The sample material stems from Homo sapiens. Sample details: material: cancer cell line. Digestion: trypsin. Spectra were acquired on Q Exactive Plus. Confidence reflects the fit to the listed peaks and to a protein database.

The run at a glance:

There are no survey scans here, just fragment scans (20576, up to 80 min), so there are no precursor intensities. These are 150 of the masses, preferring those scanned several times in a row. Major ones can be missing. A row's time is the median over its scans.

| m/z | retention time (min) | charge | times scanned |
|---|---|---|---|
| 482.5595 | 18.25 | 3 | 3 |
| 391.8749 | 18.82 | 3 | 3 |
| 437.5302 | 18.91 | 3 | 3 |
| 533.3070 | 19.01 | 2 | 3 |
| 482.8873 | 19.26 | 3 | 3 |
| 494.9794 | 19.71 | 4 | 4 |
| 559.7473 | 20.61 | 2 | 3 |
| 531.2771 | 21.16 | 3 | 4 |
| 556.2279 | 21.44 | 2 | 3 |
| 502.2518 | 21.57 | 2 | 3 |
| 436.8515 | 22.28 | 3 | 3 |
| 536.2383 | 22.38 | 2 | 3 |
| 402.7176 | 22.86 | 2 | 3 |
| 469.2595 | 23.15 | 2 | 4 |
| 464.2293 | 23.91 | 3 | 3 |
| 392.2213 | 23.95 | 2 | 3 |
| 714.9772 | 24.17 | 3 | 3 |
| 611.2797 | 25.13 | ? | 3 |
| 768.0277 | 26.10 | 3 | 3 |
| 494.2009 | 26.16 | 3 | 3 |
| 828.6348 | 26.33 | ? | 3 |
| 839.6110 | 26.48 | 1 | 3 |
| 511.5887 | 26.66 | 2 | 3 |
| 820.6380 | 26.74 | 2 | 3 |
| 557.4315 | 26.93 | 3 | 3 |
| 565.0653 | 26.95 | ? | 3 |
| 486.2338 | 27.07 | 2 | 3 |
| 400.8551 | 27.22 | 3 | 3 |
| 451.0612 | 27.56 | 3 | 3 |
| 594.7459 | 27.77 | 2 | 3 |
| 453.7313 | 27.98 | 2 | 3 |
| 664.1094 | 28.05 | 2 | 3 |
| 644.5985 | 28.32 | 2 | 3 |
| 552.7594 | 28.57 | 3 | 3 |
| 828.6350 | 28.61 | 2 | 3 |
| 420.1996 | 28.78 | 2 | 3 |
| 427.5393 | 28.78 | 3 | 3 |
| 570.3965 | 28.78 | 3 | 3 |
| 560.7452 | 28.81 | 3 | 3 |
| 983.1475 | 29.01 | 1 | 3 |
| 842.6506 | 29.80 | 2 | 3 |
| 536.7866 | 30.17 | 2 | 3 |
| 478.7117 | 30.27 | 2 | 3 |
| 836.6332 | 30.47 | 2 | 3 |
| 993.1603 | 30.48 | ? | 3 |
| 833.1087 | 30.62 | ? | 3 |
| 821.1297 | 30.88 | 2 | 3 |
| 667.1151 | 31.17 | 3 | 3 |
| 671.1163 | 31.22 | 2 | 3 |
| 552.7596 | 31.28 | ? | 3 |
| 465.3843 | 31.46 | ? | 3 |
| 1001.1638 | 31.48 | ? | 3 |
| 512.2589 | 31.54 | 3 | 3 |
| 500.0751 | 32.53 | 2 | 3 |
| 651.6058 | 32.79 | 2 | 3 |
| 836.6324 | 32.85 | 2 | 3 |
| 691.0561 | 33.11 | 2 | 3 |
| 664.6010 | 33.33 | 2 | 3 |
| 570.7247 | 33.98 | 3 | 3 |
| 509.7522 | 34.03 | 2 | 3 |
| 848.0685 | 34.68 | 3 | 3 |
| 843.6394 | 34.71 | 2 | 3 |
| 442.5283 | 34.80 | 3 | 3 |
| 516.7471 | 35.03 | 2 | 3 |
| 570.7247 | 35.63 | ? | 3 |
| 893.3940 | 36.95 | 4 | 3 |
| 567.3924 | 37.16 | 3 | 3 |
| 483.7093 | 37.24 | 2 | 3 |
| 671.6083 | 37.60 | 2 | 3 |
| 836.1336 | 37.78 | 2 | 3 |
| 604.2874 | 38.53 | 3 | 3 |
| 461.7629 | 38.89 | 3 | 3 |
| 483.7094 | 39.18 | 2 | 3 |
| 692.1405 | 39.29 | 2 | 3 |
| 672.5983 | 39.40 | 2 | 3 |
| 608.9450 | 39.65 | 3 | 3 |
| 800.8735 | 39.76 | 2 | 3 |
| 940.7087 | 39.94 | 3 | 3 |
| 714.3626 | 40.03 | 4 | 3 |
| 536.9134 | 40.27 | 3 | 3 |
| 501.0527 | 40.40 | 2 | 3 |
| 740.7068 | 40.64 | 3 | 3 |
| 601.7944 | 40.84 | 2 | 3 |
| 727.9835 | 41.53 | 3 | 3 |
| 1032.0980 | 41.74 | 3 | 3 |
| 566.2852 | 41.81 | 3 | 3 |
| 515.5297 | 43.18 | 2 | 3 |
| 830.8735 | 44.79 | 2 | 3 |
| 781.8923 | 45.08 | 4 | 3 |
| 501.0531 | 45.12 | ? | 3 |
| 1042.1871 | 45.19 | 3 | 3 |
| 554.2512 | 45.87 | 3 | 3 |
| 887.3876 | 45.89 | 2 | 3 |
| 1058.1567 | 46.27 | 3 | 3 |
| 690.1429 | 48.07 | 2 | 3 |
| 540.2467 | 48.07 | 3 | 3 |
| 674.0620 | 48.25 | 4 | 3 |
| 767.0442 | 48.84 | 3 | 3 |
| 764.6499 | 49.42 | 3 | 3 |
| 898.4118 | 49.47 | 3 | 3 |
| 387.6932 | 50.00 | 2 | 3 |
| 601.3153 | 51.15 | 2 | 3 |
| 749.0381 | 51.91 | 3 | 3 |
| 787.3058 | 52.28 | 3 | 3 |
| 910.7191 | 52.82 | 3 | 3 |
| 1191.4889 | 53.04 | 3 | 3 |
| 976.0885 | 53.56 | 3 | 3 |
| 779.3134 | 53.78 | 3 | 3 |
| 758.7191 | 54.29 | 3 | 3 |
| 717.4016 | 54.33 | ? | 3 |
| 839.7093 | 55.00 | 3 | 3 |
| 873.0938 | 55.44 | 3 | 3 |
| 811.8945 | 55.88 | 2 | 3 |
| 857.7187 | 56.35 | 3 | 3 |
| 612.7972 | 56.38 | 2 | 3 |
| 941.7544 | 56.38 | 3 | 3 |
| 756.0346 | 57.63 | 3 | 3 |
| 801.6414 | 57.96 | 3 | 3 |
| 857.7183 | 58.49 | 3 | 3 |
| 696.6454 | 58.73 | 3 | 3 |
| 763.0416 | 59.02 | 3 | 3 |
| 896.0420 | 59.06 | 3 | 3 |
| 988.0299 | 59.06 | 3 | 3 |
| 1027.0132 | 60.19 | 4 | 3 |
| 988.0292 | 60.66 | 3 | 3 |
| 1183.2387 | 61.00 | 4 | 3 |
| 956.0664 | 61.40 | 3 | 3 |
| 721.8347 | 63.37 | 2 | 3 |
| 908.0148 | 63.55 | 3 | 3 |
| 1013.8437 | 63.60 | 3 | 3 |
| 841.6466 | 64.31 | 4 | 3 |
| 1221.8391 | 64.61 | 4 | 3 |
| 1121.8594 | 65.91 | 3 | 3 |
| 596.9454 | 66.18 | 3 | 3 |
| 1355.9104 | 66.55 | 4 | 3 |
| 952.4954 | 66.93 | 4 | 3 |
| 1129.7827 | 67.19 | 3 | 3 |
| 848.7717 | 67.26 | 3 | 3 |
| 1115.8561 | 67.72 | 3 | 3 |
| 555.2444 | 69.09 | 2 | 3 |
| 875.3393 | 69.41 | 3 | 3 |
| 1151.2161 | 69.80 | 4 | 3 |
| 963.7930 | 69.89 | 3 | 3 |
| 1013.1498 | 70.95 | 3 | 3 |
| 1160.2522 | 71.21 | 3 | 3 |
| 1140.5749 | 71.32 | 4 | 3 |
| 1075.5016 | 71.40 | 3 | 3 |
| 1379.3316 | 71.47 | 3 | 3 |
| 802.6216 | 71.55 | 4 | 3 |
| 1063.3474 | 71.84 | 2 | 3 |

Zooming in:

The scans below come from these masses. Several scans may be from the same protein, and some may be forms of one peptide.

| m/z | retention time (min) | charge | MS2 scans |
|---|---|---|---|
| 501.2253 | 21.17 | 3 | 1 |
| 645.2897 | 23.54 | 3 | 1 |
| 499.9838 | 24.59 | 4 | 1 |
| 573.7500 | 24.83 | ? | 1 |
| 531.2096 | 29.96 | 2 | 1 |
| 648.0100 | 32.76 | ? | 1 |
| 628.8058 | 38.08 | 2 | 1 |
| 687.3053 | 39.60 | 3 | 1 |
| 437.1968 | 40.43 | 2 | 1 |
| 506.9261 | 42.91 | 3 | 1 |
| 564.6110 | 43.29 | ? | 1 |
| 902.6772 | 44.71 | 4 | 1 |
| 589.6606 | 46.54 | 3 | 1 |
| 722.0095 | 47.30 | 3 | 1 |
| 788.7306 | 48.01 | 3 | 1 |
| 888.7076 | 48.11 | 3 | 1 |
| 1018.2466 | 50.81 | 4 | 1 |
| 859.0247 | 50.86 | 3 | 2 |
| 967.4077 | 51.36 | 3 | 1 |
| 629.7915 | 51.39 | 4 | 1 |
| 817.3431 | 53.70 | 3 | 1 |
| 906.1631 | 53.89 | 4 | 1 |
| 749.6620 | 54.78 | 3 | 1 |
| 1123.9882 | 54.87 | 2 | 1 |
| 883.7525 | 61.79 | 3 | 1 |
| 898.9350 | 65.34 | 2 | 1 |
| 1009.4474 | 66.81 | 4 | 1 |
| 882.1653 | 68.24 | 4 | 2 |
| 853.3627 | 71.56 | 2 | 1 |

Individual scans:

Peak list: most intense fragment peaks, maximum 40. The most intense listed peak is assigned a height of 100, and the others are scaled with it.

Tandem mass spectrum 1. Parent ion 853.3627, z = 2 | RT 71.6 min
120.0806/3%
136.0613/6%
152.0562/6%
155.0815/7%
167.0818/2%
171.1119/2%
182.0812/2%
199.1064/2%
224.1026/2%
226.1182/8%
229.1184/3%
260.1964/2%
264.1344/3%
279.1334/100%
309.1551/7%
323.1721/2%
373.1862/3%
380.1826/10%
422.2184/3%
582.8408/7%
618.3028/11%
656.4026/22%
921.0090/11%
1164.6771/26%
Annotation:
m/z 182.0812: y1 +Y
m/z 279.1334: y2 +P
m/z 380.1826: y3 +T
m/z 229.1184: b2 +ID
m/z 171.1119: internal TP-CO
m/z 199.1064: internal TP
m/z 226.1182: internal PQ
m/z 373.1862: internal PQF
m/z 120.0806: imm. F
Peptide matches: {"IDQGDLMT(+79.97)PQFTPY": "70%", "anything else": "30%"}
From: MAP kinase-activated protein kinase 5 (MAPKAPK5, Q8IW41), if the peptide is right

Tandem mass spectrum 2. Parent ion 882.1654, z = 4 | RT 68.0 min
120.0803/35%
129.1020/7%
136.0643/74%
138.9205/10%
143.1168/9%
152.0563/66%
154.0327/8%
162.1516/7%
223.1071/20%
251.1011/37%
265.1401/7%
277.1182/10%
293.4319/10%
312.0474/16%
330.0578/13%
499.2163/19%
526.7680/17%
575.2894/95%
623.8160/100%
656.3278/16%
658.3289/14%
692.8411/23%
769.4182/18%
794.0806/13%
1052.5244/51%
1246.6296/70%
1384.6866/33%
Annotation:
m/z 656.3278: y5
m/z 769.4182: y6 +L
m/z 1052.5244: y9 +PAD
m/z 526.7680: y9++
m/z 575.2894: y10++ +P
m/z 1246.6296: y11 +P
m/z 623.8160: y11++
m/z 251.1011: b2 +SY
m/z 658.3289: y12-H3PO4++
m/z 223.1071: a2
m/z 277.1182: internal FE
m/z 120.0803: imm. F
Peptide matches: {"SYIEGYVPSQADVAVFEAVSS(+79.97)PPPADLC(+57.02)HALR": "55%", "anything else": "45%"}
From: Elongation factor 1-beta (EEF1B2, P24534), if the peptide is right

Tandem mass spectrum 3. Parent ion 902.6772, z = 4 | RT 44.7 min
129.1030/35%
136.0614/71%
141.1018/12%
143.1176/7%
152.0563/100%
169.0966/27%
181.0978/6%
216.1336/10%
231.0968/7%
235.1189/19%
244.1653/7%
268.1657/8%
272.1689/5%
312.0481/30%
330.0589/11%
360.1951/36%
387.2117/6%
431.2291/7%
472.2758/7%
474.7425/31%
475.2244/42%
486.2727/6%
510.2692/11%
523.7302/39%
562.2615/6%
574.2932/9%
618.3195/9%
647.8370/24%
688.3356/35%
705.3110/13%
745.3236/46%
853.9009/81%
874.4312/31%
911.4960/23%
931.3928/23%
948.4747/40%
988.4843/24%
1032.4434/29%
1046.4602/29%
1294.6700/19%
Annotation:
m/z 244.1653: y2 +PK
m/z 1046.4602: y10
m/z 523.7302: y10++
m/z 169.0966: b2 +AP
m/z 268.1657: b3 +V
m/z 431.2291: b4 +Y
m/z 129.1030: y1-H2O
m/z 931.3928: y9-H2O
m/z 948.4747: y10-H3PO4
m/z 474.7425: y10-H3PO4++
m/z 141.1018: a2
m/z 562.2615: internal PHPET
Peptide matches: {"APVYMPHPETPSKPSPC(+57.02)LVGEASKPPAPSEGS(+79.97)PK with an M+1 precursor": "45%", "APVYMPHPETPSKPSPC(+57.02)LVGEASKPPAPS(+79.97)EGSPK with an M+1 precursor": "15%", "anything else": "40%"}
From: Calmodulin-regulated spectrin-associated protein 3 (CAMSAP3, Q9P1Y5), if the peptide is right

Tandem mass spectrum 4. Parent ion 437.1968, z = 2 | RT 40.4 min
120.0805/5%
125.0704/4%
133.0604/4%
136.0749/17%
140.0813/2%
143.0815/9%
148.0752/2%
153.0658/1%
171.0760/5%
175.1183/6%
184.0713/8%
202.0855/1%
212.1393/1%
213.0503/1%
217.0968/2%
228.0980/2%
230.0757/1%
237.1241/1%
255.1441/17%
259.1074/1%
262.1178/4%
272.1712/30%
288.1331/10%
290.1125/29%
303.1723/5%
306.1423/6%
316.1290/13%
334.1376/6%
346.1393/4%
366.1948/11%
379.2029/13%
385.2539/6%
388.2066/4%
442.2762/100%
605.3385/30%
Annotation:
m/z 175.1183: y1 +R
m/z 272.1712: y2 +P
m/z 385.2539: y3 +I
m/z 442.2762: y4 +G
m/z 605.3385: y5 +Y
m/z 303.1723: y5++
m/z 255.1441: y2-NH3
m/z 171.0760: b2-H3PO4
m/z 334.1376: b3-H3PO4
m/z 388.2066: precursor-H3PO4++
m/z 136.0749: imm. Y
Peptide matches: {"S(+79.97)TYGIPR": "75%", "ST(+79.97)YGIPR": "25%"}
From: General transcription factor II-I (GTF2I, P78347)

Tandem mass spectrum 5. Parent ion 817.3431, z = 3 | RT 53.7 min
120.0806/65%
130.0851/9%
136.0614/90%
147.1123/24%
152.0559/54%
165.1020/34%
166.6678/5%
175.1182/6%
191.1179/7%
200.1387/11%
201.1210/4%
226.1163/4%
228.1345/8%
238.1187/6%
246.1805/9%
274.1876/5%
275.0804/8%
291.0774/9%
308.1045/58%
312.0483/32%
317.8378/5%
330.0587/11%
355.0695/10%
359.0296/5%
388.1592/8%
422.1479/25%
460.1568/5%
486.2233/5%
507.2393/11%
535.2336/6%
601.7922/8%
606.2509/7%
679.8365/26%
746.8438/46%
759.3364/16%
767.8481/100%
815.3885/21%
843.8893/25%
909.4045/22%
Annotation:
m/z 147.1123: y1 +K
m/z 246.1805: y2 +V
m/z 601.7922: y10++
m/z 679.8365: y12++ +GV
m/z 308.1045: b2 +FC(+57.02)
m/z 422.1479: b3 +N
m/z 535.2336: b4 +I
m/z 130.0851: y1-NH3
m/z 843.8893: y16-H3PO4++
m/z 909.4045: y17-H3PO4++
m/z 507.2393: a4
m/z 120.0806: imm. F
Peptide matches: {"FC(+57.02)NIMGS(+79.97)SN(+0.98)GVDQEHFSNVVK": "80%", "anything else": "20%"}
From: Tropomodulin-3 (TMOD3, Q9NYL9), if the peptide is right

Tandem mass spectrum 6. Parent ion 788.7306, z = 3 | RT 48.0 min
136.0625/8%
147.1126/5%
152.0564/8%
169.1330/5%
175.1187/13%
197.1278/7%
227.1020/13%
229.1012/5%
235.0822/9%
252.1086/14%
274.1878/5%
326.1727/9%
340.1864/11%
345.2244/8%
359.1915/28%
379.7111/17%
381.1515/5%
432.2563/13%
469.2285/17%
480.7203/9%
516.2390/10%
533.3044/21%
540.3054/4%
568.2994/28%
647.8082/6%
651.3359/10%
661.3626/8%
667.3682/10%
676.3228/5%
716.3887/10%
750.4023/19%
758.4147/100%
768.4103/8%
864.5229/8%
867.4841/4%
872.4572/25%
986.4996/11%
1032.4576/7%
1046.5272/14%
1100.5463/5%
Annotation:
m/z 175.1187: y1 +R
m/z 274.1878: y2 +V
m/z 345.2244: y3 +A
m/z 432.2563: y4 +S
m/z 533.3044: y5 +T
m/z 661.3626: y6 +Q
m/z 758.4147: y7 +P
m/z 379.7111: y7++
m/z 872.4572: y8 +N
m/z 986.4996: y9 +N
m/z 1100.5463: y10 +N
m/z 197.1278: b2 +VP
m/z 326.1727: b3 +E
m/z 568.2994: b5 +IE
m/z 667.3682: b6 +V
m/z 768.4103: b7 +T
m/z 867.4841: b8 +V
m/z 647.8082: y12-NH3++
m/z 676.3228: y13-NH3++
m/z 750.4023: b7-H2O
m/z 169.1330: a2
m/z 540.3054: a5
m/z 227.1020: internal PE
m/z 340.1864: internal PEI
m/z 359.1915: internal TSAV
m/z 469.2285: internal PEIE
Peptide matches: {"VPEIEVTVEGPNNNNPQTSAVR": "99%"}
From: General transcription factor II-I (GTF2I, P78347)

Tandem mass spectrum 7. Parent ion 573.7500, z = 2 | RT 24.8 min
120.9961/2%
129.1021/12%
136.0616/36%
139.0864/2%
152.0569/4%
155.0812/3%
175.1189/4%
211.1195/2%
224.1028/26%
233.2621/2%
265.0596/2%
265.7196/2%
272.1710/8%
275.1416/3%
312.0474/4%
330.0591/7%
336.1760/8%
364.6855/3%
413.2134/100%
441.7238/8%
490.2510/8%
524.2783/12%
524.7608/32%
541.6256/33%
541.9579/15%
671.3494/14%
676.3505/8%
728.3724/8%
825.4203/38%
Annotation:
m/z 175.1189: y1 +R
m/z 272.1710: y2 +P
m/z 671.3494: y6
m/z 336.1760: y6++
m/z 728.3724: y7 +G
m/z 364.6855: y7++
m/z 825.4203: y8 +P
m/z 413.2134: y8++
m/z 441.7238: y9++ +G
m/z 490.2510: y10++ +P
m/z 265.0596: b2 +S(+79.97)P
m/z 224.1028: b3-H3PO4
m/z 524.7608: precursor-H3PO4++
m/z 155.0812: internal PG
Peptide matches: {"S(+79.97)PGPGPSQSPR": "99%"}
From: Calmodulin-regulated spectrin-associated protein 3 (CAMSAP3, Q9P1Y5)

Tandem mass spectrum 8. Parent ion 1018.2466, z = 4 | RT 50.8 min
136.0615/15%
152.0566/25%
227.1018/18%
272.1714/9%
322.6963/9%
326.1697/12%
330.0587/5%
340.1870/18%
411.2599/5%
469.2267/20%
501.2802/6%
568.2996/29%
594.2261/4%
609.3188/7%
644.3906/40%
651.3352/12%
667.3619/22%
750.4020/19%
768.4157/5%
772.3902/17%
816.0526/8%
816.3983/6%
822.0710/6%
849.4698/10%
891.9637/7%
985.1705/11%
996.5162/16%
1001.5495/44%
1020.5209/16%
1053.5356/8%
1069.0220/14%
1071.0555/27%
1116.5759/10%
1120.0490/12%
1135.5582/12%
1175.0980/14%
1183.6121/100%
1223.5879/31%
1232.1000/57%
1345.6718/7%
Against scan 6, the neutral mass is about 1705.79 Da heavier. The peaks in common include that scan's b3, b5, b6 and b7.
Annotation:
m/z 272.1714: y2 +PR
m/z 644.3906: y5 +PFK
m/z 322.6963: y5++
m/z 1001.5495: y9
m/z 501.2802: y9++
m/z 1116.5759: y10 +N(+0.98)
m/z 609.3188: y11++ +T
m/z 1345.6718: y12 +Q
m/z 772.3902: y14++ +PT
m/z 1120.0490: y20++
m/z 822.0710: y22+++ +PQ
m/z 326.1697: b3 +VPE
m/z 568.2996: b5 +IE
m/z 667.3619: b6 +V
m/z 768.4157: b7 +T
m/z 996.5162: b9 +VE
m/z 1053.5356: b10 +G
m/z 891.9637: y16-H2O++
m/z 1020.5209: y19-H3PO4++
m/z 1071.0555: y20-H3PO4++
m/z 1183.6121: y22-H3PO4++
m/z 1223.5879: y22-H2O++
m/z 750.4020: b7-H2O
m/z 849.4698: b8-H2O
m/z 227.1018: internal PE
m/z 340.1870: internal PEI
m/z 469.2267: internal PEIE
Peptide matches: {"VPEIEVTVEGPNNNNPQTS(+79.97)AVRTPTQTN(+0.98)GSNVPFKPR": "90%"}
From: General transcription factor II-I (GTF2I, P78347)

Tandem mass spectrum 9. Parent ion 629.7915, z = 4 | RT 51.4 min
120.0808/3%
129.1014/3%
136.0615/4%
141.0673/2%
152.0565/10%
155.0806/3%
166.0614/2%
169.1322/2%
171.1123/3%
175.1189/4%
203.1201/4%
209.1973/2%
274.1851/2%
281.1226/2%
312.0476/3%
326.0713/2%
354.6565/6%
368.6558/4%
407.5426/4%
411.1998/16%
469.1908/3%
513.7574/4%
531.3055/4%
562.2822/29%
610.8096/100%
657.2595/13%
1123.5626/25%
Annotation:
m/z 175.1189: y1 +R
m/z 274.1851: y2 +V
m/z 531.3055: y4 +WA
m/z 513.7574: y9++
m/z 1123.5626: y10 +P
m/z 562.2822: y10++
m/z 610.8096: y11++ +P
m/z 407.5426: y11+++
m/z 657.2595: b6-H3PO4
m/z 171.1123: internal AV
m/z 120.0808: imm. F
Peptide matches: {"FHDTSS(+79.97)PLMVTPPSAEAHWAVR": "60%", "FHDTS(+79.97)SPLMVTPPSAEAHWAVR": "15%", "FHDTSSPLMVT(+79.97)PPSAEAHWAVR": "5%", "FHDT(+79.97)SSPLMVTPPSAEAHWAVR": "5%"}
From: Epidermal growth factor receptor substrate 15-like 1 (EPS15L1, Q9UBC2)

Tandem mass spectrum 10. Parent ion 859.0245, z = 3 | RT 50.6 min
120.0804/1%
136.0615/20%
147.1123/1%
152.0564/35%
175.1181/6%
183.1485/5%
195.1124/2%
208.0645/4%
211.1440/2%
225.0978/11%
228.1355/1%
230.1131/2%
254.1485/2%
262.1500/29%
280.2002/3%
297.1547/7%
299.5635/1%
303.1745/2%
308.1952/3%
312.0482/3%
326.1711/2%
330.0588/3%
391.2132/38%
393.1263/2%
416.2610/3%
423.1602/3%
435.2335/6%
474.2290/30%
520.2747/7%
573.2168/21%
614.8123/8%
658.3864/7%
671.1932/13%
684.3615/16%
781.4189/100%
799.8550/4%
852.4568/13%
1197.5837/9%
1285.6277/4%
Annotation:
m/z 175.1181: y1 +R
m/z 262.1500: y2 +S
m/z 474.2290: y4 +PD
m/z 684.3615: y6 +PI
m/z 781.4189: y7 +P
m/z 391.2132: y7++
m/z 852.4568: y8 +A
m/z 1197.5837: y12
m/z 393.1263: b3-H3PO4
m/z 671.1932: b5-H3PO4
m/z 183.1485: internal PI-CO
m/z 195.1124: internal PP
m/z 211.1440: internal PI
m/z 228.1355: internal GLG
m/z 308.1952: internal PPI
m/z 326.1711: internal IPD
m/z 520.2747: internal PPIPD
Peptide matches: {"S(+79.97)RS(+79.97)PT(+79.97)PPSSAGLGSNSAPPIPDSR": "65%", "S(+79.97)RS(+79.97)PTPPSS(+79.97)AGLGSNSAPPIPDSR": "10%", "S(+79.97)RS(+79.97)PTPPS(+79.97)SAGLGSNSAPPIPDSR": "10%", "anything else": "15%"}
From: Calcium homeostasis endoplasmic reticulum protein (CHERP, Q8IWX8), if the peptide is right

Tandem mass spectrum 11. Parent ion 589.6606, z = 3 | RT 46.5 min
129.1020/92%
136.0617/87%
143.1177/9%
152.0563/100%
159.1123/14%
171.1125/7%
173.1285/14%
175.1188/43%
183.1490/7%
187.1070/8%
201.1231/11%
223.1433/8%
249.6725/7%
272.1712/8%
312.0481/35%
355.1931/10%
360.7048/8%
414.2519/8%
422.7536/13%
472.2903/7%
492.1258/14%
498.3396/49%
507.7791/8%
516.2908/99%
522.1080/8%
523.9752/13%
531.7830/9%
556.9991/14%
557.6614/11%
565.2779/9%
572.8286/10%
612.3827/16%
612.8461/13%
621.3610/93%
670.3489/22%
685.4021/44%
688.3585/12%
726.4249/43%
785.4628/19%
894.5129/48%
Annotation:
m/z 175.1188: y1 +R
m/z 498.3396: y4 +PIL
m/z 249.6725: y4++
m/z 612.3827: y5 +N
m/z 726.4249: y6 +N
m/z 565.2779: y9++ +HS(+79.97)V
m/z 670.3489: y11++ +PL
m/z 187.1070: b2 +VS
m/z 894.5129: y8-H3PO4
m/z 516.2908: y9-H3PO4++
m/z 572.8286: y10-H3PO4++
m/z 621.3610: y11-H3PO4++
m/z 685.4021: y12-H3PO4++
m/z 785.4628: y14-H3PO4++
m/z 422.7536: b8-H3PO4++
m/z 472.2903: b9-H3PO4++
m/z 159.1123: a2
m/z 556.9991: precursor-H3PO4+++
m/z 173.1285: internal SL-CO
m/z 201.1231: internal SL
Peptide matches: {"VSLKPLHS(+79.97)VNNPILR": "99%"}
From: MAP kinase-activated protein kinase 5 (MAPKAPK5, Q8IW41)

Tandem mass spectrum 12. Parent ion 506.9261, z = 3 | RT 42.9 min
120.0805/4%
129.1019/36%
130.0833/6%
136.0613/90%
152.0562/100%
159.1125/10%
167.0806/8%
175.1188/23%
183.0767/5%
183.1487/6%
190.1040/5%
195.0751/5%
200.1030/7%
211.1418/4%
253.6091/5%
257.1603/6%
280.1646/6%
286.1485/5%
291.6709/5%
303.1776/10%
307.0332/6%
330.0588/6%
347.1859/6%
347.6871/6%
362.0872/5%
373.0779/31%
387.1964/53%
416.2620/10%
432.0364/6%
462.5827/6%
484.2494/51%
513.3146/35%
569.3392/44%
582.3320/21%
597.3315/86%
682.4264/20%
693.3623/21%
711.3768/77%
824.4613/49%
Annotation:
m/z 175.1188: y1 +R
m/z 303.1776: y2 +Q
m/z 416.2620: y3 +L
m/z 513.3146: y4 +P
m/z 257.1603: y4++
m/z 387.1964: b3 +RTE
m/z 484.2494: b4 +P
m/z 597.3315: b5 +I
m/z 286.1485: y2-NH3
m/z 582.3320: y5-H3PO4
m/z 291.6709: y5-H3PO4++
m/z 711.3768: y6-H3PO4
m/z 824.4613: y7-H3PO4
m/z 569.3392: a5
m/z 183.1487: internal PI-CO
m/z 211.1418: internal PI
Peptide matches: {"RTEPILES(+79.97)PLQR": "99%"}
From: TRAF2 and NCK-interacting protein kinase (TNIK, Q9UKE5)

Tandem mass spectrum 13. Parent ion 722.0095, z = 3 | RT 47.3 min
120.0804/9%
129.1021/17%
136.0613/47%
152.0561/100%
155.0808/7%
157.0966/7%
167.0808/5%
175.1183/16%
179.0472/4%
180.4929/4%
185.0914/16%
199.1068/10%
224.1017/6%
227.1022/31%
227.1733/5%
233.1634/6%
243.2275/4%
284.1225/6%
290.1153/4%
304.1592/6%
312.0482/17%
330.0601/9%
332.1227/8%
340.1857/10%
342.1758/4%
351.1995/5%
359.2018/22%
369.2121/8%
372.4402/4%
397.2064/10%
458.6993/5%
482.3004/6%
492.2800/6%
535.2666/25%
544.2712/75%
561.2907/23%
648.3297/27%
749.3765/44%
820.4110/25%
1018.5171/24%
Annotation:
m/z 175.1183: y1 +R
m/z 359.2018: y3 +PS
m/z 561.2907: y5 +TT
m/z 648.3297: y6 +S
m/z 749.3765: y7 +T
m/z 820.4110: y8 +A
m/z 1018.5171: y10 +PT
m/z 397.2064: b4
m/z 342.1758: y3-NH3
m/z 544.2712: y5-NH3
m/z 492.2800: b5-H2O
m/z 369.2121: a4
m/z 155.0808: internal GP
m/z 157.0966: internal SP-CO
m/z 167.0808: internal SP-H2O
m/z 185.0914: internal SP
m/z 199.1068: internal PT
m/z 227.1022: internal PE
m/z 284.1225: internal GPE
m/z 340.1857: internal PEL
Peptide matches: {"LGPELSPSPTS(+79.97)PTATSTTPSR": "65%", "LGPELSPS(+79.97)PTSPTATSTTPSR": "15%", "LGPELS(+79.97)PSPTSPTATSTTPSR": "5%", "anything else": "15%"}
From: mRNA decay activator protein ZFP36 (ZFP36, P26651)

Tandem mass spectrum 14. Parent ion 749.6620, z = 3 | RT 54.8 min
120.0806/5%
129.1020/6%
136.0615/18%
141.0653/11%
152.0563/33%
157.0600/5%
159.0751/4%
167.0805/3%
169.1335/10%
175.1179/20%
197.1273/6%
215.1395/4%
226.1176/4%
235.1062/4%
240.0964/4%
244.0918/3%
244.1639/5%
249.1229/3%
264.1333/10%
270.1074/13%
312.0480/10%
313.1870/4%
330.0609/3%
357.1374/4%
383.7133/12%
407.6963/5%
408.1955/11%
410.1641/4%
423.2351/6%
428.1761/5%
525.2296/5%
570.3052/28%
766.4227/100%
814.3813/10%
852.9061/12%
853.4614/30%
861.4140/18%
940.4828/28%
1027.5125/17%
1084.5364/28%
Annotation:
m/z 175.1179: y1 +R
m/z 423.2351: y3 +TF
m/z 570.3052: y4 +F
m/z 766.4227: y6 +PV
m/z 383.7133: y6++
m/z 853.4614: y7 +S
m/z 940.4828: y8 +S
m/z 1027.5125: y9 +S
m/z 1084.5364: y10 +G
m/z 861.4140: y16++
m/z 159.0751: b2 +GT
m/z 852.9061: y16-NH3++
m/z 141.0653: b2-H2O
m/z 270.1074: b3-H2O
m/z 428.1761: b5-H3PO4
m/z 525.2296: b6-H3PO4
m/z 169.1335: internal PV-CO
m/z 197.1273: internal PV
m/z 226.1176: internal PQ
m/z 249.1229: internal FT
m/z 120.0806: imm. F
Peptide matches: {"GTEAS(+79.97)PPQNNSGSSSPVFTFR": "95%"}
From: Calmodulin-regulated spectrin-associated protein 3 (CAMSAP3, Q9P1Y5)

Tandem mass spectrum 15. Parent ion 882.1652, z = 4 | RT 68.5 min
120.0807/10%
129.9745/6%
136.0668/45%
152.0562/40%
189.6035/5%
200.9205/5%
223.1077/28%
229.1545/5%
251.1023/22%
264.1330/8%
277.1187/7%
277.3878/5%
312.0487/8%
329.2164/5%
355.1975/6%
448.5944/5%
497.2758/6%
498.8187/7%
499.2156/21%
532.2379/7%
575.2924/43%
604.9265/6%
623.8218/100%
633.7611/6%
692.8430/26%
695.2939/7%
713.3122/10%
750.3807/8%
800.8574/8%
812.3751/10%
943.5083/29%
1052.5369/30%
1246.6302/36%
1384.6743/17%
Annotation:
m/z 1052.5369: y9
m/z 575.2924: y10++ +P
m/z 1246.6302: y11 +P
m/z 623.8218: y11++
m/z 251.1023: b2 +SY
m/z 713.3122: b6
m/z 812.3751: b7 +V
m/z 532.2379: b5-H2O
m/z 695.2939: b6-H2O
m/z 223.1077: a2
m/z 277.1187: internal FE
m/z 120.0807: imm. F
Peptide matches: {"SYIEGYVPS(+79.97)QADVAVFEAVSSPPPADLC(+57.02)HALR": "25%", "SYIEGYVPSQADVAVFEAVSS(+79.97)PPPADLC(+57.02)HALR": "25%", "SYIEGYVPSQADVAVFEAVS(+79.97)SPPPADLC(+57.02)HALR": "10%", "anything else": "40%"}
From: Elongation factor 1-beta (EEF1B2, P24534), if the peptide is right

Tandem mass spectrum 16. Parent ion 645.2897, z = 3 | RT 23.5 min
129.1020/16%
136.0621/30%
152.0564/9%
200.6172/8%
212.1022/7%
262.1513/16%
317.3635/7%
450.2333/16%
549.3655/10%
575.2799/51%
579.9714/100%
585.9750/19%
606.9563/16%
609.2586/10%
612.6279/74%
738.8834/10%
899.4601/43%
Annotation:
m/z 262.1513: y2 +SR
m/z 575.2799: y5 +PSE
m/z 899.4601: y8 +PNL
m/z 450.2333: y8++
m/z 612.6279: precursor-H3PO4+++
m/z 212.1022: internal PN
Peptide matches: {"S(+79.97)RSNS(+79.97)KSKPNLPSESR": "10%", "S(+79.97)RSNSKS(+79.97)KPNLPSESR": "10%", "S(+79.97)RS(+79.97)NSKSKPNLPSESR": "10%", "SRSNS(+79.97)KS(+79.97)KPNLPSESR": "10%", "anything else": "60%"}
From: Serine/arginine-rich splicing factor 4 (SRSF4, Q08170), if the peptide is right

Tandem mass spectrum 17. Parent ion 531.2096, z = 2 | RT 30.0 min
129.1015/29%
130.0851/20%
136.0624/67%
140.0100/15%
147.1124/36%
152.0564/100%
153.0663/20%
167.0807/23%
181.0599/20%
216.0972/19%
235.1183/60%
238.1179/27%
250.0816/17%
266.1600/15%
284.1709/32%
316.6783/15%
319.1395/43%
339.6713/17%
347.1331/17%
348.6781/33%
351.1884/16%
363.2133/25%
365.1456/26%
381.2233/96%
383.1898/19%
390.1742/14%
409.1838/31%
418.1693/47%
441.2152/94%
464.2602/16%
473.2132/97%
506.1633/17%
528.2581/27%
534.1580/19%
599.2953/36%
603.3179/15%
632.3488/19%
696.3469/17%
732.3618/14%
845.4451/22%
Annotation:
m/z 147.1124: y1 +K
m/z 284.1709: y2 +H
m/z 381.2233: y3 +P
m/z 528.2581: y4 +M(+15.99)
m/z 599.2953: y5 +A
m/z 696.3469: y6 +P
m/z 348.6781: y6++
m/z 534.1580: b5
m/z 129.1015: y1-H2O
m/z 130.0851: y1-NH3
m/z 266.1600: y2-H2O
m/z 363.2133: y3-H2O
m/z 464.2602: y4-CH4SO
m/z 632.3488: y6-CH4SO
m/z 316.6783: y6-CH4SO++
m/z 383.1898: y7-H3PO4++
m/z 181.0599: b2-H2O
m/z 365.1456: b4-H3PO4
m/z 506.1633: a5
Peptide matches: {"(-17.03)-QSS(+79.97)PAM(+15.99)PHK": "85%", "(-17.03)-QS(+79.97)SPAM(+15.99)PHK": "10%"}
From: TRAF2 and NCK-interacting protein kinase (TNIK, Q9UKE5)

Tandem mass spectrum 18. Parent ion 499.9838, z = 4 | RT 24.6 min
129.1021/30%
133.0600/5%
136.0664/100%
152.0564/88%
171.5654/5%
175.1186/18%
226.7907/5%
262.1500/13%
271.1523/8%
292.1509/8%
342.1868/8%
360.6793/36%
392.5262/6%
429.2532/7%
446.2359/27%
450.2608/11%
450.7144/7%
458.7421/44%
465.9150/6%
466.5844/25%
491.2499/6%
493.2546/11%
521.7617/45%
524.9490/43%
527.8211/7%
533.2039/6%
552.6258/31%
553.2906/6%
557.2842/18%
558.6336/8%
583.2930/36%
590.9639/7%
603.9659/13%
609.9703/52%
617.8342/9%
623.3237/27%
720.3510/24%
Annotation:
m/z 175.1186: y1 +R
m/z 446.2359: y4 +AAE
m/z 583.2930: y5 +H
m/z 292.1509: y5++
m/z 720.3510: y6 +H
m/z 360.6793: y6++
m/z 458.7421: y8++ +PV
m/z 342.1868: b4
m/z 623.3237: b7 +PPS
m/z 493.2546: y9-H3PO4++
m/z 521.7617: y10-H3PO4++
m/z 557.2842: y11-H3PO4++
m/z 271.1523: internal GGR
Peptide matches: {"AGGRPPSYAGS(+79.97)PVHHAAER": "98%"}
From: SRC kinase signaling inhibitor 1 (SRCIN1, Q9C0H9)

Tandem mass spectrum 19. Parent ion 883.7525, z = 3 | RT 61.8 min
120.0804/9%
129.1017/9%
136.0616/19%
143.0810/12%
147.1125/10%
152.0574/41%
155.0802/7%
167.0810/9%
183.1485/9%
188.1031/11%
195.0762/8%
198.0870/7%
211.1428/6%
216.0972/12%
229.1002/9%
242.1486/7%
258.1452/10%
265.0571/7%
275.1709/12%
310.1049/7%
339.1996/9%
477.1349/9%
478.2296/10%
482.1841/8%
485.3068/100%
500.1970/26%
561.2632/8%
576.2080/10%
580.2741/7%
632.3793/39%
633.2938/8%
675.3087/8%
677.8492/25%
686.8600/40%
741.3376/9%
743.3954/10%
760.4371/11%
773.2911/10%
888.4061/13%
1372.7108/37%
Annotation:
m/z 147.1125: y1 +K
m/z 275.1709: y2 +Q
m/z 485.3068: y4 +PI
m/z 632.3793: y5 +F
m/z 760.4371: y6 +Q
m/z 1372.7108: y12
m/z 686.8600: y12++
m/z 216.0972: b2 +NT
m/z 129.1017: y1-H2O
m/z 258.1452: y2-NH3
m/z 677.8492: y12-H2O++
m/z 198.0870: b2-H2O
m/z 773.2911: b7-H2O
m/z 188.1031: a2
m/z 155.0802: internal PG
m/z 183.1485: internal PI-CO
m/z 211.1428: internal PI
m/z 242.1486: internal IQ
m/z 265.0571: internal PS(+79.97)
m/z 339.1996: internal PIQ
m/z 477.1349: internal PS(+79.97)PD
m/z 500.1970: internal PGTED
m/z 576.2080: internal PS(+79.97)PDV
m/z 120.0804: imm. F
Peptide matches: {"NTPS(+79.97)PDVTLGTNPGTEDIQFPIQK": "75%", "NTPSPDVT(+79.97)LGTNPGTEDIQFPIQK": "5%", "NT(+79.97)PSPDVTLGTNPGTEDIQFPIQK": "5%"}
From: SURP and G-patch domain-containing protein 2 (SUGP2, Q8IX01)

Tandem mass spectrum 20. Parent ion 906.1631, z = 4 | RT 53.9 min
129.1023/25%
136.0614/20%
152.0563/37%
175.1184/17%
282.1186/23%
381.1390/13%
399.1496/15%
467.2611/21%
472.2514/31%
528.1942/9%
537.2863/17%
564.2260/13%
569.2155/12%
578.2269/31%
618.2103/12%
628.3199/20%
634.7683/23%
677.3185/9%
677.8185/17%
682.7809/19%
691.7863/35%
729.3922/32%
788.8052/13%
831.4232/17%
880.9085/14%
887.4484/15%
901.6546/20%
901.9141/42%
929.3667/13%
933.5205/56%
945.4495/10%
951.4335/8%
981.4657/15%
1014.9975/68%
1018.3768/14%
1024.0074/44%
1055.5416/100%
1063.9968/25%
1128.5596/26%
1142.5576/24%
Annotation:
m/z 175.1184: y1 +R
m/z 729.3922: y7
m/z 887.4484: y9 +GT
m/z 1055.5416: y11 +PA
m/z 1142.5576: y12 +S
m/z 1024.0074: y20++
m/z 282.1186: b3 +SGH
m/z 618.2103: b12++
m/z 1014.9975: y20-H2O++
m/z 1128.5596: y22-H2O++
m/z 569.2155: b12-H3PO4++
m/z 682.7809: b14-H3PO4++
m/z 951.4335: b19-H3PO4++
m/z 901.6546: precursor-H2O++++
m/z 901.9141: precursor-NH3++++
Peptide matches: {"SGHSDS(+79.97)N(+0.98)GFAGHINLPDLVQQSHSPAGTPTEGLGR": "90%"}
From: TRAF2 and NCK-interacting protein kinase (TNIK, Q9UKE5)

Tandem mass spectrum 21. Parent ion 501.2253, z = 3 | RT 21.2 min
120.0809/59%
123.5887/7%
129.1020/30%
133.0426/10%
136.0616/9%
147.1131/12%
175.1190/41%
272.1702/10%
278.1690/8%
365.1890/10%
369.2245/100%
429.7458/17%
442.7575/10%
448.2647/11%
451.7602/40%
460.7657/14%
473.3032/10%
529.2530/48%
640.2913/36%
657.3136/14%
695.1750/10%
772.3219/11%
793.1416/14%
Annotation:
m/z 175.1190: y1 +R
m/z 272.1702: y2 +P
m/z 369.2245: y3 +P
m/z 529.2530: y4 +C(+57.02)
m/z 657.3136: y5 +Q
m/z 640.2913: y5-NH3
m/z 448.2647: b4-H3PO4
m/z 133.0426: imm. C(cam)
Peptide matches: {"KLHS(+79.97)PSDQC(+57.02)PPR": "95%"}
From: Zinc finger protein 408 (ZNF408, Q9H9D4)

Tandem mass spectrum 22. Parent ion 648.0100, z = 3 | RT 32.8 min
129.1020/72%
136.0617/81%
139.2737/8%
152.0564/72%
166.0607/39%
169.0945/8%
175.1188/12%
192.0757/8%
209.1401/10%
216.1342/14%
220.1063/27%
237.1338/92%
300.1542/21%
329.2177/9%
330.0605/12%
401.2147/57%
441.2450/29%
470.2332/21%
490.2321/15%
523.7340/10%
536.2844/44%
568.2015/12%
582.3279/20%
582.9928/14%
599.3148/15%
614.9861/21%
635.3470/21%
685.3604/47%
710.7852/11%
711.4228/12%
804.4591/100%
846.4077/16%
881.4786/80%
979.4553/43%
Annotation:
m/z 175.1188: y1 +R
m/z 401.2147: y3 +PE
m/z 568.2015: y4 +S(+79.97)
m/z 979.4553: y8
m/z 490.2321: y8++
m/z 614.9861: y16+++
m/z 237.1338: b2 +VH
m/z 536.2844: b5 +ADL
m/z 635.3470: b6 +V
m/z 470.2332: y4-H3PO4
m/z 685.3604: y6-H3PO4
m/z 881.4786: y8-H3PO4
m/z 441.2450: y8-H3PO4++
m/z 711.4228: y13-H3PO4++
m/z 804.4591: y15-H3PO4++
m/z 209.1401: a2
m/z 216.1342: internal SK
m/z 300.1542: internal ADL
m/z 329.2177: internal ISK
Peptide matches: {"VHADLVISKPVSKS(+79.97)PER": "98%"}
From: AT-rich interactive domain-containing protein 4B (ARID4B, Q4LE39)

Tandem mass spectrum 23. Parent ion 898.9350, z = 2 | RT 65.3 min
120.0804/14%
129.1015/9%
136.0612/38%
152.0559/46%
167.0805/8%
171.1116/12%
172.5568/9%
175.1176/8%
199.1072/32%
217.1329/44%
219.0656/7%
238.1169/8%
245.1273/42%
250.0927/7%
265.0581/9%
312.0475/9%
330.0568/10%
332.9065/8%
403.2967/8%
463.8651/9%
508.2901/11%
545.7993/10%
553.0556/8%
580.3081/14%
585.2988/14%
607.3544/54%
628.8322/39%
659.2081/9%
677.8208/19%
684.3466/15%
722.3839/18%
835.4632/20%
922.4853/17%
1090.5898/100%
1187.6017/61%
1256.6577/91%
Annotation:
m/z 175.1176: y1 +R
m/z 508.2901: y4 +YVA
m/z 607.3544: y5 +V
m/z 722.3839: y6 +D
m/z 835.4632: y7 +L
m/z 922.4853: y8 +S
m/z 1090.5898: y10 +PA
m/z 545.7993: y10++
m/z 677.8208: y12++ +PS(+79.97)
m/z 245.1273: b2 +PF
m/z 580.3081: y11-H3PO4++
m/z 1256.6577: y12-H3PO4
m/z 628.8322: y12-H3PO4++
m/z 217.1329: a2
m/z 171.1116: internal VA
m/z 199.1072: internal PT
m/z 265.0581: internal PS(+79.97)
m/z 120.0804: imm. F
Peptide matches: {"PFPTPS(+79.97)PASLDVYVAR": "99%"}
From: Protein Shroom2 (SHROOM2, Q13796)

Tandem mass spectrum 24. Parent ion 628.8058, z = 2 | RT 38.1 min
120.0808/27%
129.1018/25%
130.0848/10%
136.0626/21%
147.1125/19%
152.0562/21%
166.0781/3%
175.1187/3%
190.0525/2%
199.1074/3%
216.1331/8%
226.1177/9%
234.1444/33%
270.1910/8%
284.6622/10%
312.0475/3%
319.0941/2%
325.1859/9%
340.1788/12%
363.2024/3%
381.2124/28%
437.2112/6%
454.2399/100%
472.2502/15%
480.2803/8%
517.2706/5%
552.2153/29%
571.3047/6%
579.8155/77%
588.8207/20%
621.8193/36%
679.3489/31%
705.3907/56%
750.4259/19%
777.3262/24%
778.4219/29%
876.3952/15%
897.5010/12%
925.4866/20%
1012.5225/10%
Annotation:
m/z 147.1125: y1 +K
m/z 234.1444: y2 +S
m/z 381.2124: y3 +F
m/z 480.2803: y4 +V
m/z 705.3907: y6 +PQ
m/z 270.1910: b2 +RI
m/z 552.2153: b4 +S(+79.97)D
m/z 777.3262: b6 +PQ
m/z 876.3952: b7 +V
m/z 129.1018: y1-H2O
m/z 130.0848: y1-NH3
m/z 216.1331: y2-H2O
m/z 363.2024: y3-H2O
m/z 454.2399: b4-H3PO4
m/z 679.3489: b6-H3PO4
m/z 340.1788: b6-H3PO4++
m/z 778.4219: b7-H3PO4
m/z 925.4866: b8-H3PO4
m/z 1012.5225: b9-H3PO4
m/z 579.8155: precursor-H3PO4++
m/z 226.1177: internal PQ
m/z 325.1859: internal PQV
m/z 120.0808: imm. F
Peptide matches: {"RIS(+79.97)DPQVFSK": "99%"}
From: Filamin A-interacting protein 1-like (FILIP1L, Q4L180)

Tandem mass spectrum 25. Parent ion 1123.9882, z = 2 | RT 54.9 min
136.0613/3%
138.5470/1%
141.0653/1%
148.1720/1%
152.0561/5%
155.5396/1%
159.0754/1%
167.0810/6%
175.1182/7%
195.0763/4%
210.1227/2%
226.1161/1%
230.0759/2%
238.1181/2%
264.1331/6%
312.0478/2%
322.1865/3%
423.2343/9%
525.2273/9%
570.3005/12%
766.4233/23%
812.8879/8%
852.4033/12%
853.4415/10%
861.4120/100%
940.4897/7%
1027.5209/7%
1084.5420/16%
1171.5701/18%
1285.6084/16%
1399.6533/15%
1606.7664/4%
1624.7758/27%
Same neutral mass as scan 14, in a different charge state and at about the same time. The peaks in common include scan 14's y1, y3, y4, y6, y8, y9, y10 and y16++.
Annotation:
m/z 175.1182: y1 +R
m/z 322.1865: y2 +F
m/z 423.2343: y3 +T
m/z 570.3005: y4 +F
m/z 766.4233: y6 +PV
m/z 940.4897: y8 +SS
m/z 1027.5209: y9 +S
m/z 1084.5420: y10 +G
m/z 1171.5701: y11 +S
m/z 1285.6084: y12 +N
m/z 1399.6533: y13 +N
m/z 1624.7758: y15 +PQ
m/z 812.8879: y15++
m/z 861.4120: y16++ +P
m/z 159.0754: b2 +GT
m/z 1606.7664: y15-H2O
m/z 852.4033: y16-H2O++
m/z 141.0653: b2-H2O
m/z 525.2273: b6-H3PO4
m/z 226.1161: internal PQ
Peptide matches: {"GTEAS(+79.97)PPQNNSGSSSPVFTFR": "98%"}
From: Calmodulin-regulated spectrin-associated protein 3 (CAMSAP3, Q9P1Y5)

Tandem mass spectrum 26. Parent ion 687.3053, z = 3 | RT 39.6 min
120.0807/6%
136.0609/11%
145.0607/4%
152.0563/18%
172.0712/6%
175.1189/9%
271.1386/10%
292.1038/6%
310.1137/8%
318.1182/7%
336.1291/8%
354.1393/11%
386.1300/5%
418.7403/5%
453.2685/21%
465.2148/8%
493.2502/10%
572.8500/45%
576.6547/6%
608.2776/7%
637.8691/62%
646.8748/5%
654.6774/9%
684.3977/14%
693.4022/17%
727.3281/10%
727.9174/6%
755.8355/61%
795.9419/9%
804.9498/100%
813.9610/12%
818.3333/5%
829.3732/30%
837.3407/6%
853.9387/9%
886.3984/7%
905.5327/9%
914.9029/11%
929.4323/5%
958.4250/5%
Annotation:
m/z 175.1189: y1 +R
m/z 958.4250: y8
m/z 145.0607: b2 +GS
m/z 829.3732: b7
Peptide matches: {"GST(+79.97)HRIPWSLAS(+79.97)HGHTR": "35%", "GS(+79.97)THRIPWSLAS(+79.97)HGHTR": "15%", "GSTHRIPWS(+79.97)LAS(+79.97)HGHTR": "15%", "GST(+79.97)HRIPWSLASHGHT(+79.97)R": "10%", "anything else": "25%"}
From: GRB2-associated-binding protein 4 (GAB4, Q2WGN9), if the peptide is right

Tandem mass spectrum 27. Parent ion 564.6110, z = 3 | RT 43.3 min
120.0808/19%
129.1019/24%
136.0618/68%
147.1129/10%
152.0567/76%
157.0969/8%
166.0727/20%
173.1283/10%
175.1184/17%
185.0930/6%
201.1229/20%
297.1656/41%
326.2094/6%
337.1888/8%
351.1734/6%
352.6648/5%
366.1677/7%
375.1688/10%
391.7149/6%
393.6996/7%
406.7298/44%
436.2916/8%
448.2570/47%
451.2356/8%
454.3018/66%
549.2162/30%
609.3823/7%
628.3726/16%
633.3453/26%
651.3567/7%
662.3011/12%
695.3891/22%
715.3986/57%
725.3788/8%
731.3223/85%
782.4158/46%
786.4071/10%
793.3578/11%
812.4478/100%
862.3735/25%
Annotation:
m/z 147.1129: y1 +K
m/z 454.3018: y4 +PPI
m/z 628.3726: y6 +SS
m/z 715.3986: y7 +S
m/z 812.4478: y8 +P
m/z 406.7298: y8++
m/z 549.2162: b5
m/z 662.3011: b6 +L
m/z 375.1688: b7++ +S
m/z 129.1019: y1-H2O
m/z 436.2916: y4-H2O
m/z 297.1656: b3-H3PO4
m/z 451.2356: b5-H3PO4
m/z 651.3567: b7-H3PO4
m/z 731.3223: b7-H2O
m/z 366.1677: b7-H2O++
m/z 862.3735: b8-H2O
m/z 157.0969: internal PS-CO
m/z 173.1283: internal LS-CO
m/z 185.0930: internal PS
m/z 201.1229: internal LS
Peptide matches: {"RAS(+79.97)PGLSMPSSSPPIK": "99%"}
From: Krueppel-like factor 3 (KLF3, P57682)

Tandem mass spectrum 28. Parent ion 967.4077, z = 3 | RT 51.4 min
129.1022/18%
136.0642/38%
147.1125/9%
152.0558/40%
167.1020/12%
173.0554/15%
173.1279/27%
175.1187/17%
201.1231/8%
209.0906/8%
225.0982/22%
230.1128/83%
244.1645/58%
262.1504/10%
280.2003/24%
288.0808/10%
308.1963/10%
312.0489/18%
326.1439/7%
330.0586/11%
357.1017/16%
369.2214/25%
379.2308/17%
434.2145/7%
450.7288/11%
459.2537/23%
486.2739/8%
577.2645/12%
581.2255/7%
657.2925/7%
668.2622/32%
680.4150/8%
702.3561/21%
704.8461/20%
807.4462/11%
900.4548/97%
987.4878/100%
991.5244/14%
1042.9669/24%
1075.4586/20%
Annotation:
m/z 147.1125: y1 +K
m/z 244.1645: y2 +P
m/z 459.2537: y4 +SQ
m/z 702.3561: y6 +GW
m/z 900.4548: y8 +PT
m/z 450.7288: y8++
m/z 987.4878: y9 +S
m/z 225.0982: b2 +SH
m/z 129.1022: y1-H2O
m/z 704.8461: y13-NH3++
m/z 581.2255: b6-H2O
m/z 668.2622: b7-H3PO4
m/z 173.1279: internal LS-CO
m/z 201.1231: internal LS
m/z 326.1439: internal PNN
Peptide matches: {"SHSESAS(+79.97)PSALSSS(+79.97)PNNLSPTGWSQPK": "25%", "SHSESAS(+79.97)PS(+79.97)ALSSSPNNLSPTGWSQPK": "10%", "SHSESAS(+79.97)PSALS(+79.97)SSPNNLSPTGWSQPK": "10%", "SHSESAS(+79.97)PSALSS(+79.97)SPNNLSPTGWSQPK": "10%", "anything else": "45%"}
From: RAF proto-oncogene serine/threonine-protein kinase (RAF1, P04049), if the peptide is right

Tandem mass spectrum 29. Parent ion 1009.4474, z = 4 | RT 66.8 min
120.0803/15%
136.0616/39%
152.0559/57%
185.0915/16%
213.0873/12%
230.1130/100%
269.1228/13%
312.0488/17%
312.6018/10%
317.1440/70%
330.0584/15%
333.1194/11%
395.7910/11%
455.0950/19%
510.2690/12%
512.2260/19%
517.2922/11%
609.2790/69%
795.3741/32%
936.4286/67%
Annotation: -
Peptide matches: no confident match

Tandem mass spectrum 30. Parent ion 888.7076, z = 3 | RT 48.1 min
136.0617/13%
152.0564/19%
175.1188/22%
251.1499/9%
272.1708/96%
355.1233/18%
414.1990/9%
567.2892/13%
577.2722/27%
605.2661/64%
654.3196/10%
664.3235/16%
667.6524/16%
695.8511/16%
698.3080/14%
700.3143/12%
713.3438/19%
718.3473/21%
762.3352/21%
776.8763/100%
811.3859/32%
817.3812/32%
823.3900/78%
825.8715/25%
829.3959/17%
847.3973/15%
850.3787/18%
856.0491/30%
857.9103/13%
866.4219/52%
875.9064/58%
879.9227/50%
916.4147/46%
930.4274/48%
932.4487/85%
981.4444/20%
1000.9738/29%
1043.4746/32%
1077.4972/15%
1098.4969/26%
Annotation:
m/z 175.1188: y1 +R
m/z 272.1708: y2 +P
m/z 825.8715: y13++
m/z 355.1233: b3 +(-17.03)-QQD
m/z 605.2661: b5 +LH
m/z 718.3473: b6 +L
m/z 847.3973: b7 +E
m/z 698.3080: b11++
m/z 762.3352: b12++ +Q
m/z 567.2892: y5-H3PO4
m/z 654.3196: y6-H3PO4
m/z 817.3812: y7-H3PO4
m/z 1043.4746: y9-H3PO4
m/z 664.3235: y11-H3PO4++
m/z 776.8763: y13-H3PO4++
m/z 981.4444: y16-H3PO4++
m/z 829.3959: b7-H2O
m/z 916.4147: b8-H3PO4
m/z 713.3438: b12-H3PO4++
m/z 577.2722: a5
m/z 856.0491: precursor-H3PO4+++
m/z 251.1499: internal LH
Peptide matches: {"(-17.03)-QQDLHLES(+79.97)PQRQPEYSPES(+79.97)PR": "85%", "(-17.03)-QQDLHLES(+79.97)PQRQPEYS(+79.97)PESPR": "10%"}
From: Coiled-coil domain-containing protein 86 (CCDC86, Q9H6F5)

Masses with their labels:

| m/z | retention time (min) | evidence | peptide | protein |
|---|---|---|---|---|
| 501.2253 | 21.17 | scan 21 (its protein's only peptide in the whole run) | KLHS(+79.97)PSDQC(+57.02)PPR | ZNF408 (rests on one peptide) |
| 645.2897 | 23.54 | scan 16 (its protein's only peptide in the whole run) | S(+79.97)RSNS(+79.97)KSKPNLPSESR (only a guess) | SRSF4, if the peptide is right (rests on one peptide) |
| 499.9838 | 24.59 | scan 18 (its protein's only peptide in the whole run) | AGGRPPSYAGS(+79.97)PVHHAAER | SRCIN1 (rests on one peptide) |
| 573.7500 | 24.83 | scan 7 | S(+79.97)PGPGPSQSPR | CAMSAP3 |
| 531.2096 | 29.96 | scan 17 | (-17.03)-QSS(+79.97)PAM(+15.99)PHK (site uncertain) | TNIK |
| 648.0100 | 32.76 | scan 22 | VHADLVISKPVSKS(+79.97)PER | ARID4B |
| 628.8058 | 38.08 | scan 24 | RIS(+79.97)DPQVFSK | FILIP1L |
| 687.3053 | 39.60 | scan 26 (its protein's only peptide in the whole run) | GST(+79.97)HRIPWSLAS(+79.97)HGHTR (only a guess) | GAB4, if the peptide is right (rests on one peptide) |
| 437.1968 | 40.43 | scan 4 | S(+79.97)TYGIPR (site uncertain) | GTF2I |
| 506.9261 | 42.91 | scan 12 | RTEPILES(+79.97)PLQR | TNIK |
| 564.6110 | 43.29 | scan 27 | RAS(+79.97)PGLSMPSSSPPIK | KLF3 |
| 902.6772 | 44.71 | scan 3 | APVYMPHPETPSKPSPC(+57.02)LVGEASKPPAPSEGS(+79.97)PK with an M+1 precursor (only a guess) | CAMSAP3, if the peptide is right |
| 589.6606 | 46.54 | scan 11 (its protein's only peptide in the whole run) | VSLKPLHS(+79.97)VNNPILR | MAPKAPK5 (rests on one peptide) |
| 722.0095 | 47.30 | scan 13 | LGPELSPSPTS(+79.97)PTATSTTPSR (site uncertain) | ZFP36 |
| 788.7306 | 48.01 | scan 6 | VPEIEVTVEGPNNNNPQTSAVR | GTF2I |
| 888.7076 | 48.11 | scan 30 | (-17.03)-QQDLHLES(+79.97)PQRQPEYSPES(+79.97)PR (site uncertain) | CCDC86 |
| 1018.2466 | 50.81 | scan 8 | VPEIEVTVEGPNNNNPQTS(+79.97)AVRTPTQTN(+0.98)GSNVPFKPR | GTF2I |
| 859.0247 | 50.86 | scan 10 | S(+79.97)RS(+79.97)PT(+79.97)PPSSAGLGSNSAPPIPDSR (uncertain) | CHERP, if the peptide is right |
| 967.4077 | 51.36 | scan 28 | SHSESAS(+79.97)PSALSSS(+79.97)PNNLSPTGWSQPK (only a guess) | RAF1, if the peptide is right |
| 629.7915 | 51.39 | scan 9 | FHDTSS(+79.97)PLMVTPPSAEAHWAVR (site uncertain) | EPS15L1 |
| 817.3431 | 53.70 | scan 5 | FC(+57.02)NIMGS(+79.97)SN(+0.98)GVDQEHFSNVVK (uncertain) | TMOD3, if the peptide is right |
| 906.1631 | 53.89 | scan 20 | SGHSDS(+79.97)N(+0.98)GFAGHINLPDLVQQSHSPAGTPTEGLGR | TNIK |
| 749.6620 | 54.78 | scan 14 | GTEAS(+79.97)PPQNNSGSSSPVFTFR | CAMSAP3 |
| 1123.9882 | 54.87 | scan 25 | GTEAS(+79.97)PPQNNSGSSSPVFTFR | CAMSAP3 |
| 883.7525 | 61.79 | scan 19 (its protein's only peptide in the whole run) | NTPS(+79.97)PDVTLGTNPGTEDIQFPIQK (site uncertain) | SUGP2 (rests on one peptide) |
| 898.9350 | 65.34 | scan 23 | PFPTPS(+79.97)PASLDVYVAR | SHROOM2 |
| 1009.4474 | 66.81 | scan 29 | no label | - |
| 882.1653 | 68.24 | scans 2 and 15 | SYIEGYVPSQADVAVFEAVSS(+79.97)PPPADLC(+57.02)HALR (uncertain) | EEF1B2, if the peptide is right |
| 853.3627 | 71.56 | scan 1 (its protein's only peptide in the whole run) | IDQGDLMT(+79.97)PQFTPY (uncertain) | MAPKAPK5, if the peptide is right (rests on one peptide) |

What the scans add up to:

- Scans 4, 6 and 8: 3 peptides of General transcription factor II-I (GTF2I, P78347). These scans cover residues 412-418 and 681-717 of its 998 residues.
- Scans 7, 14 and 25: 2 peptides of Calmodulin-regulated spectrin-associated protein 3 (CAMSAP3, Q9P1Y5). These scans cover residues 337-357 and 769-779 of its 1249 residues. Scan 3 may belong here too.
- Scans 12, 17 and 20: 3 peptides of TRAF2 and NCK-interacting protein kinase (TNIK, Q9UKE5). These scans cover residues 546-554, 713-724 and 915-949 of its 1360 residues.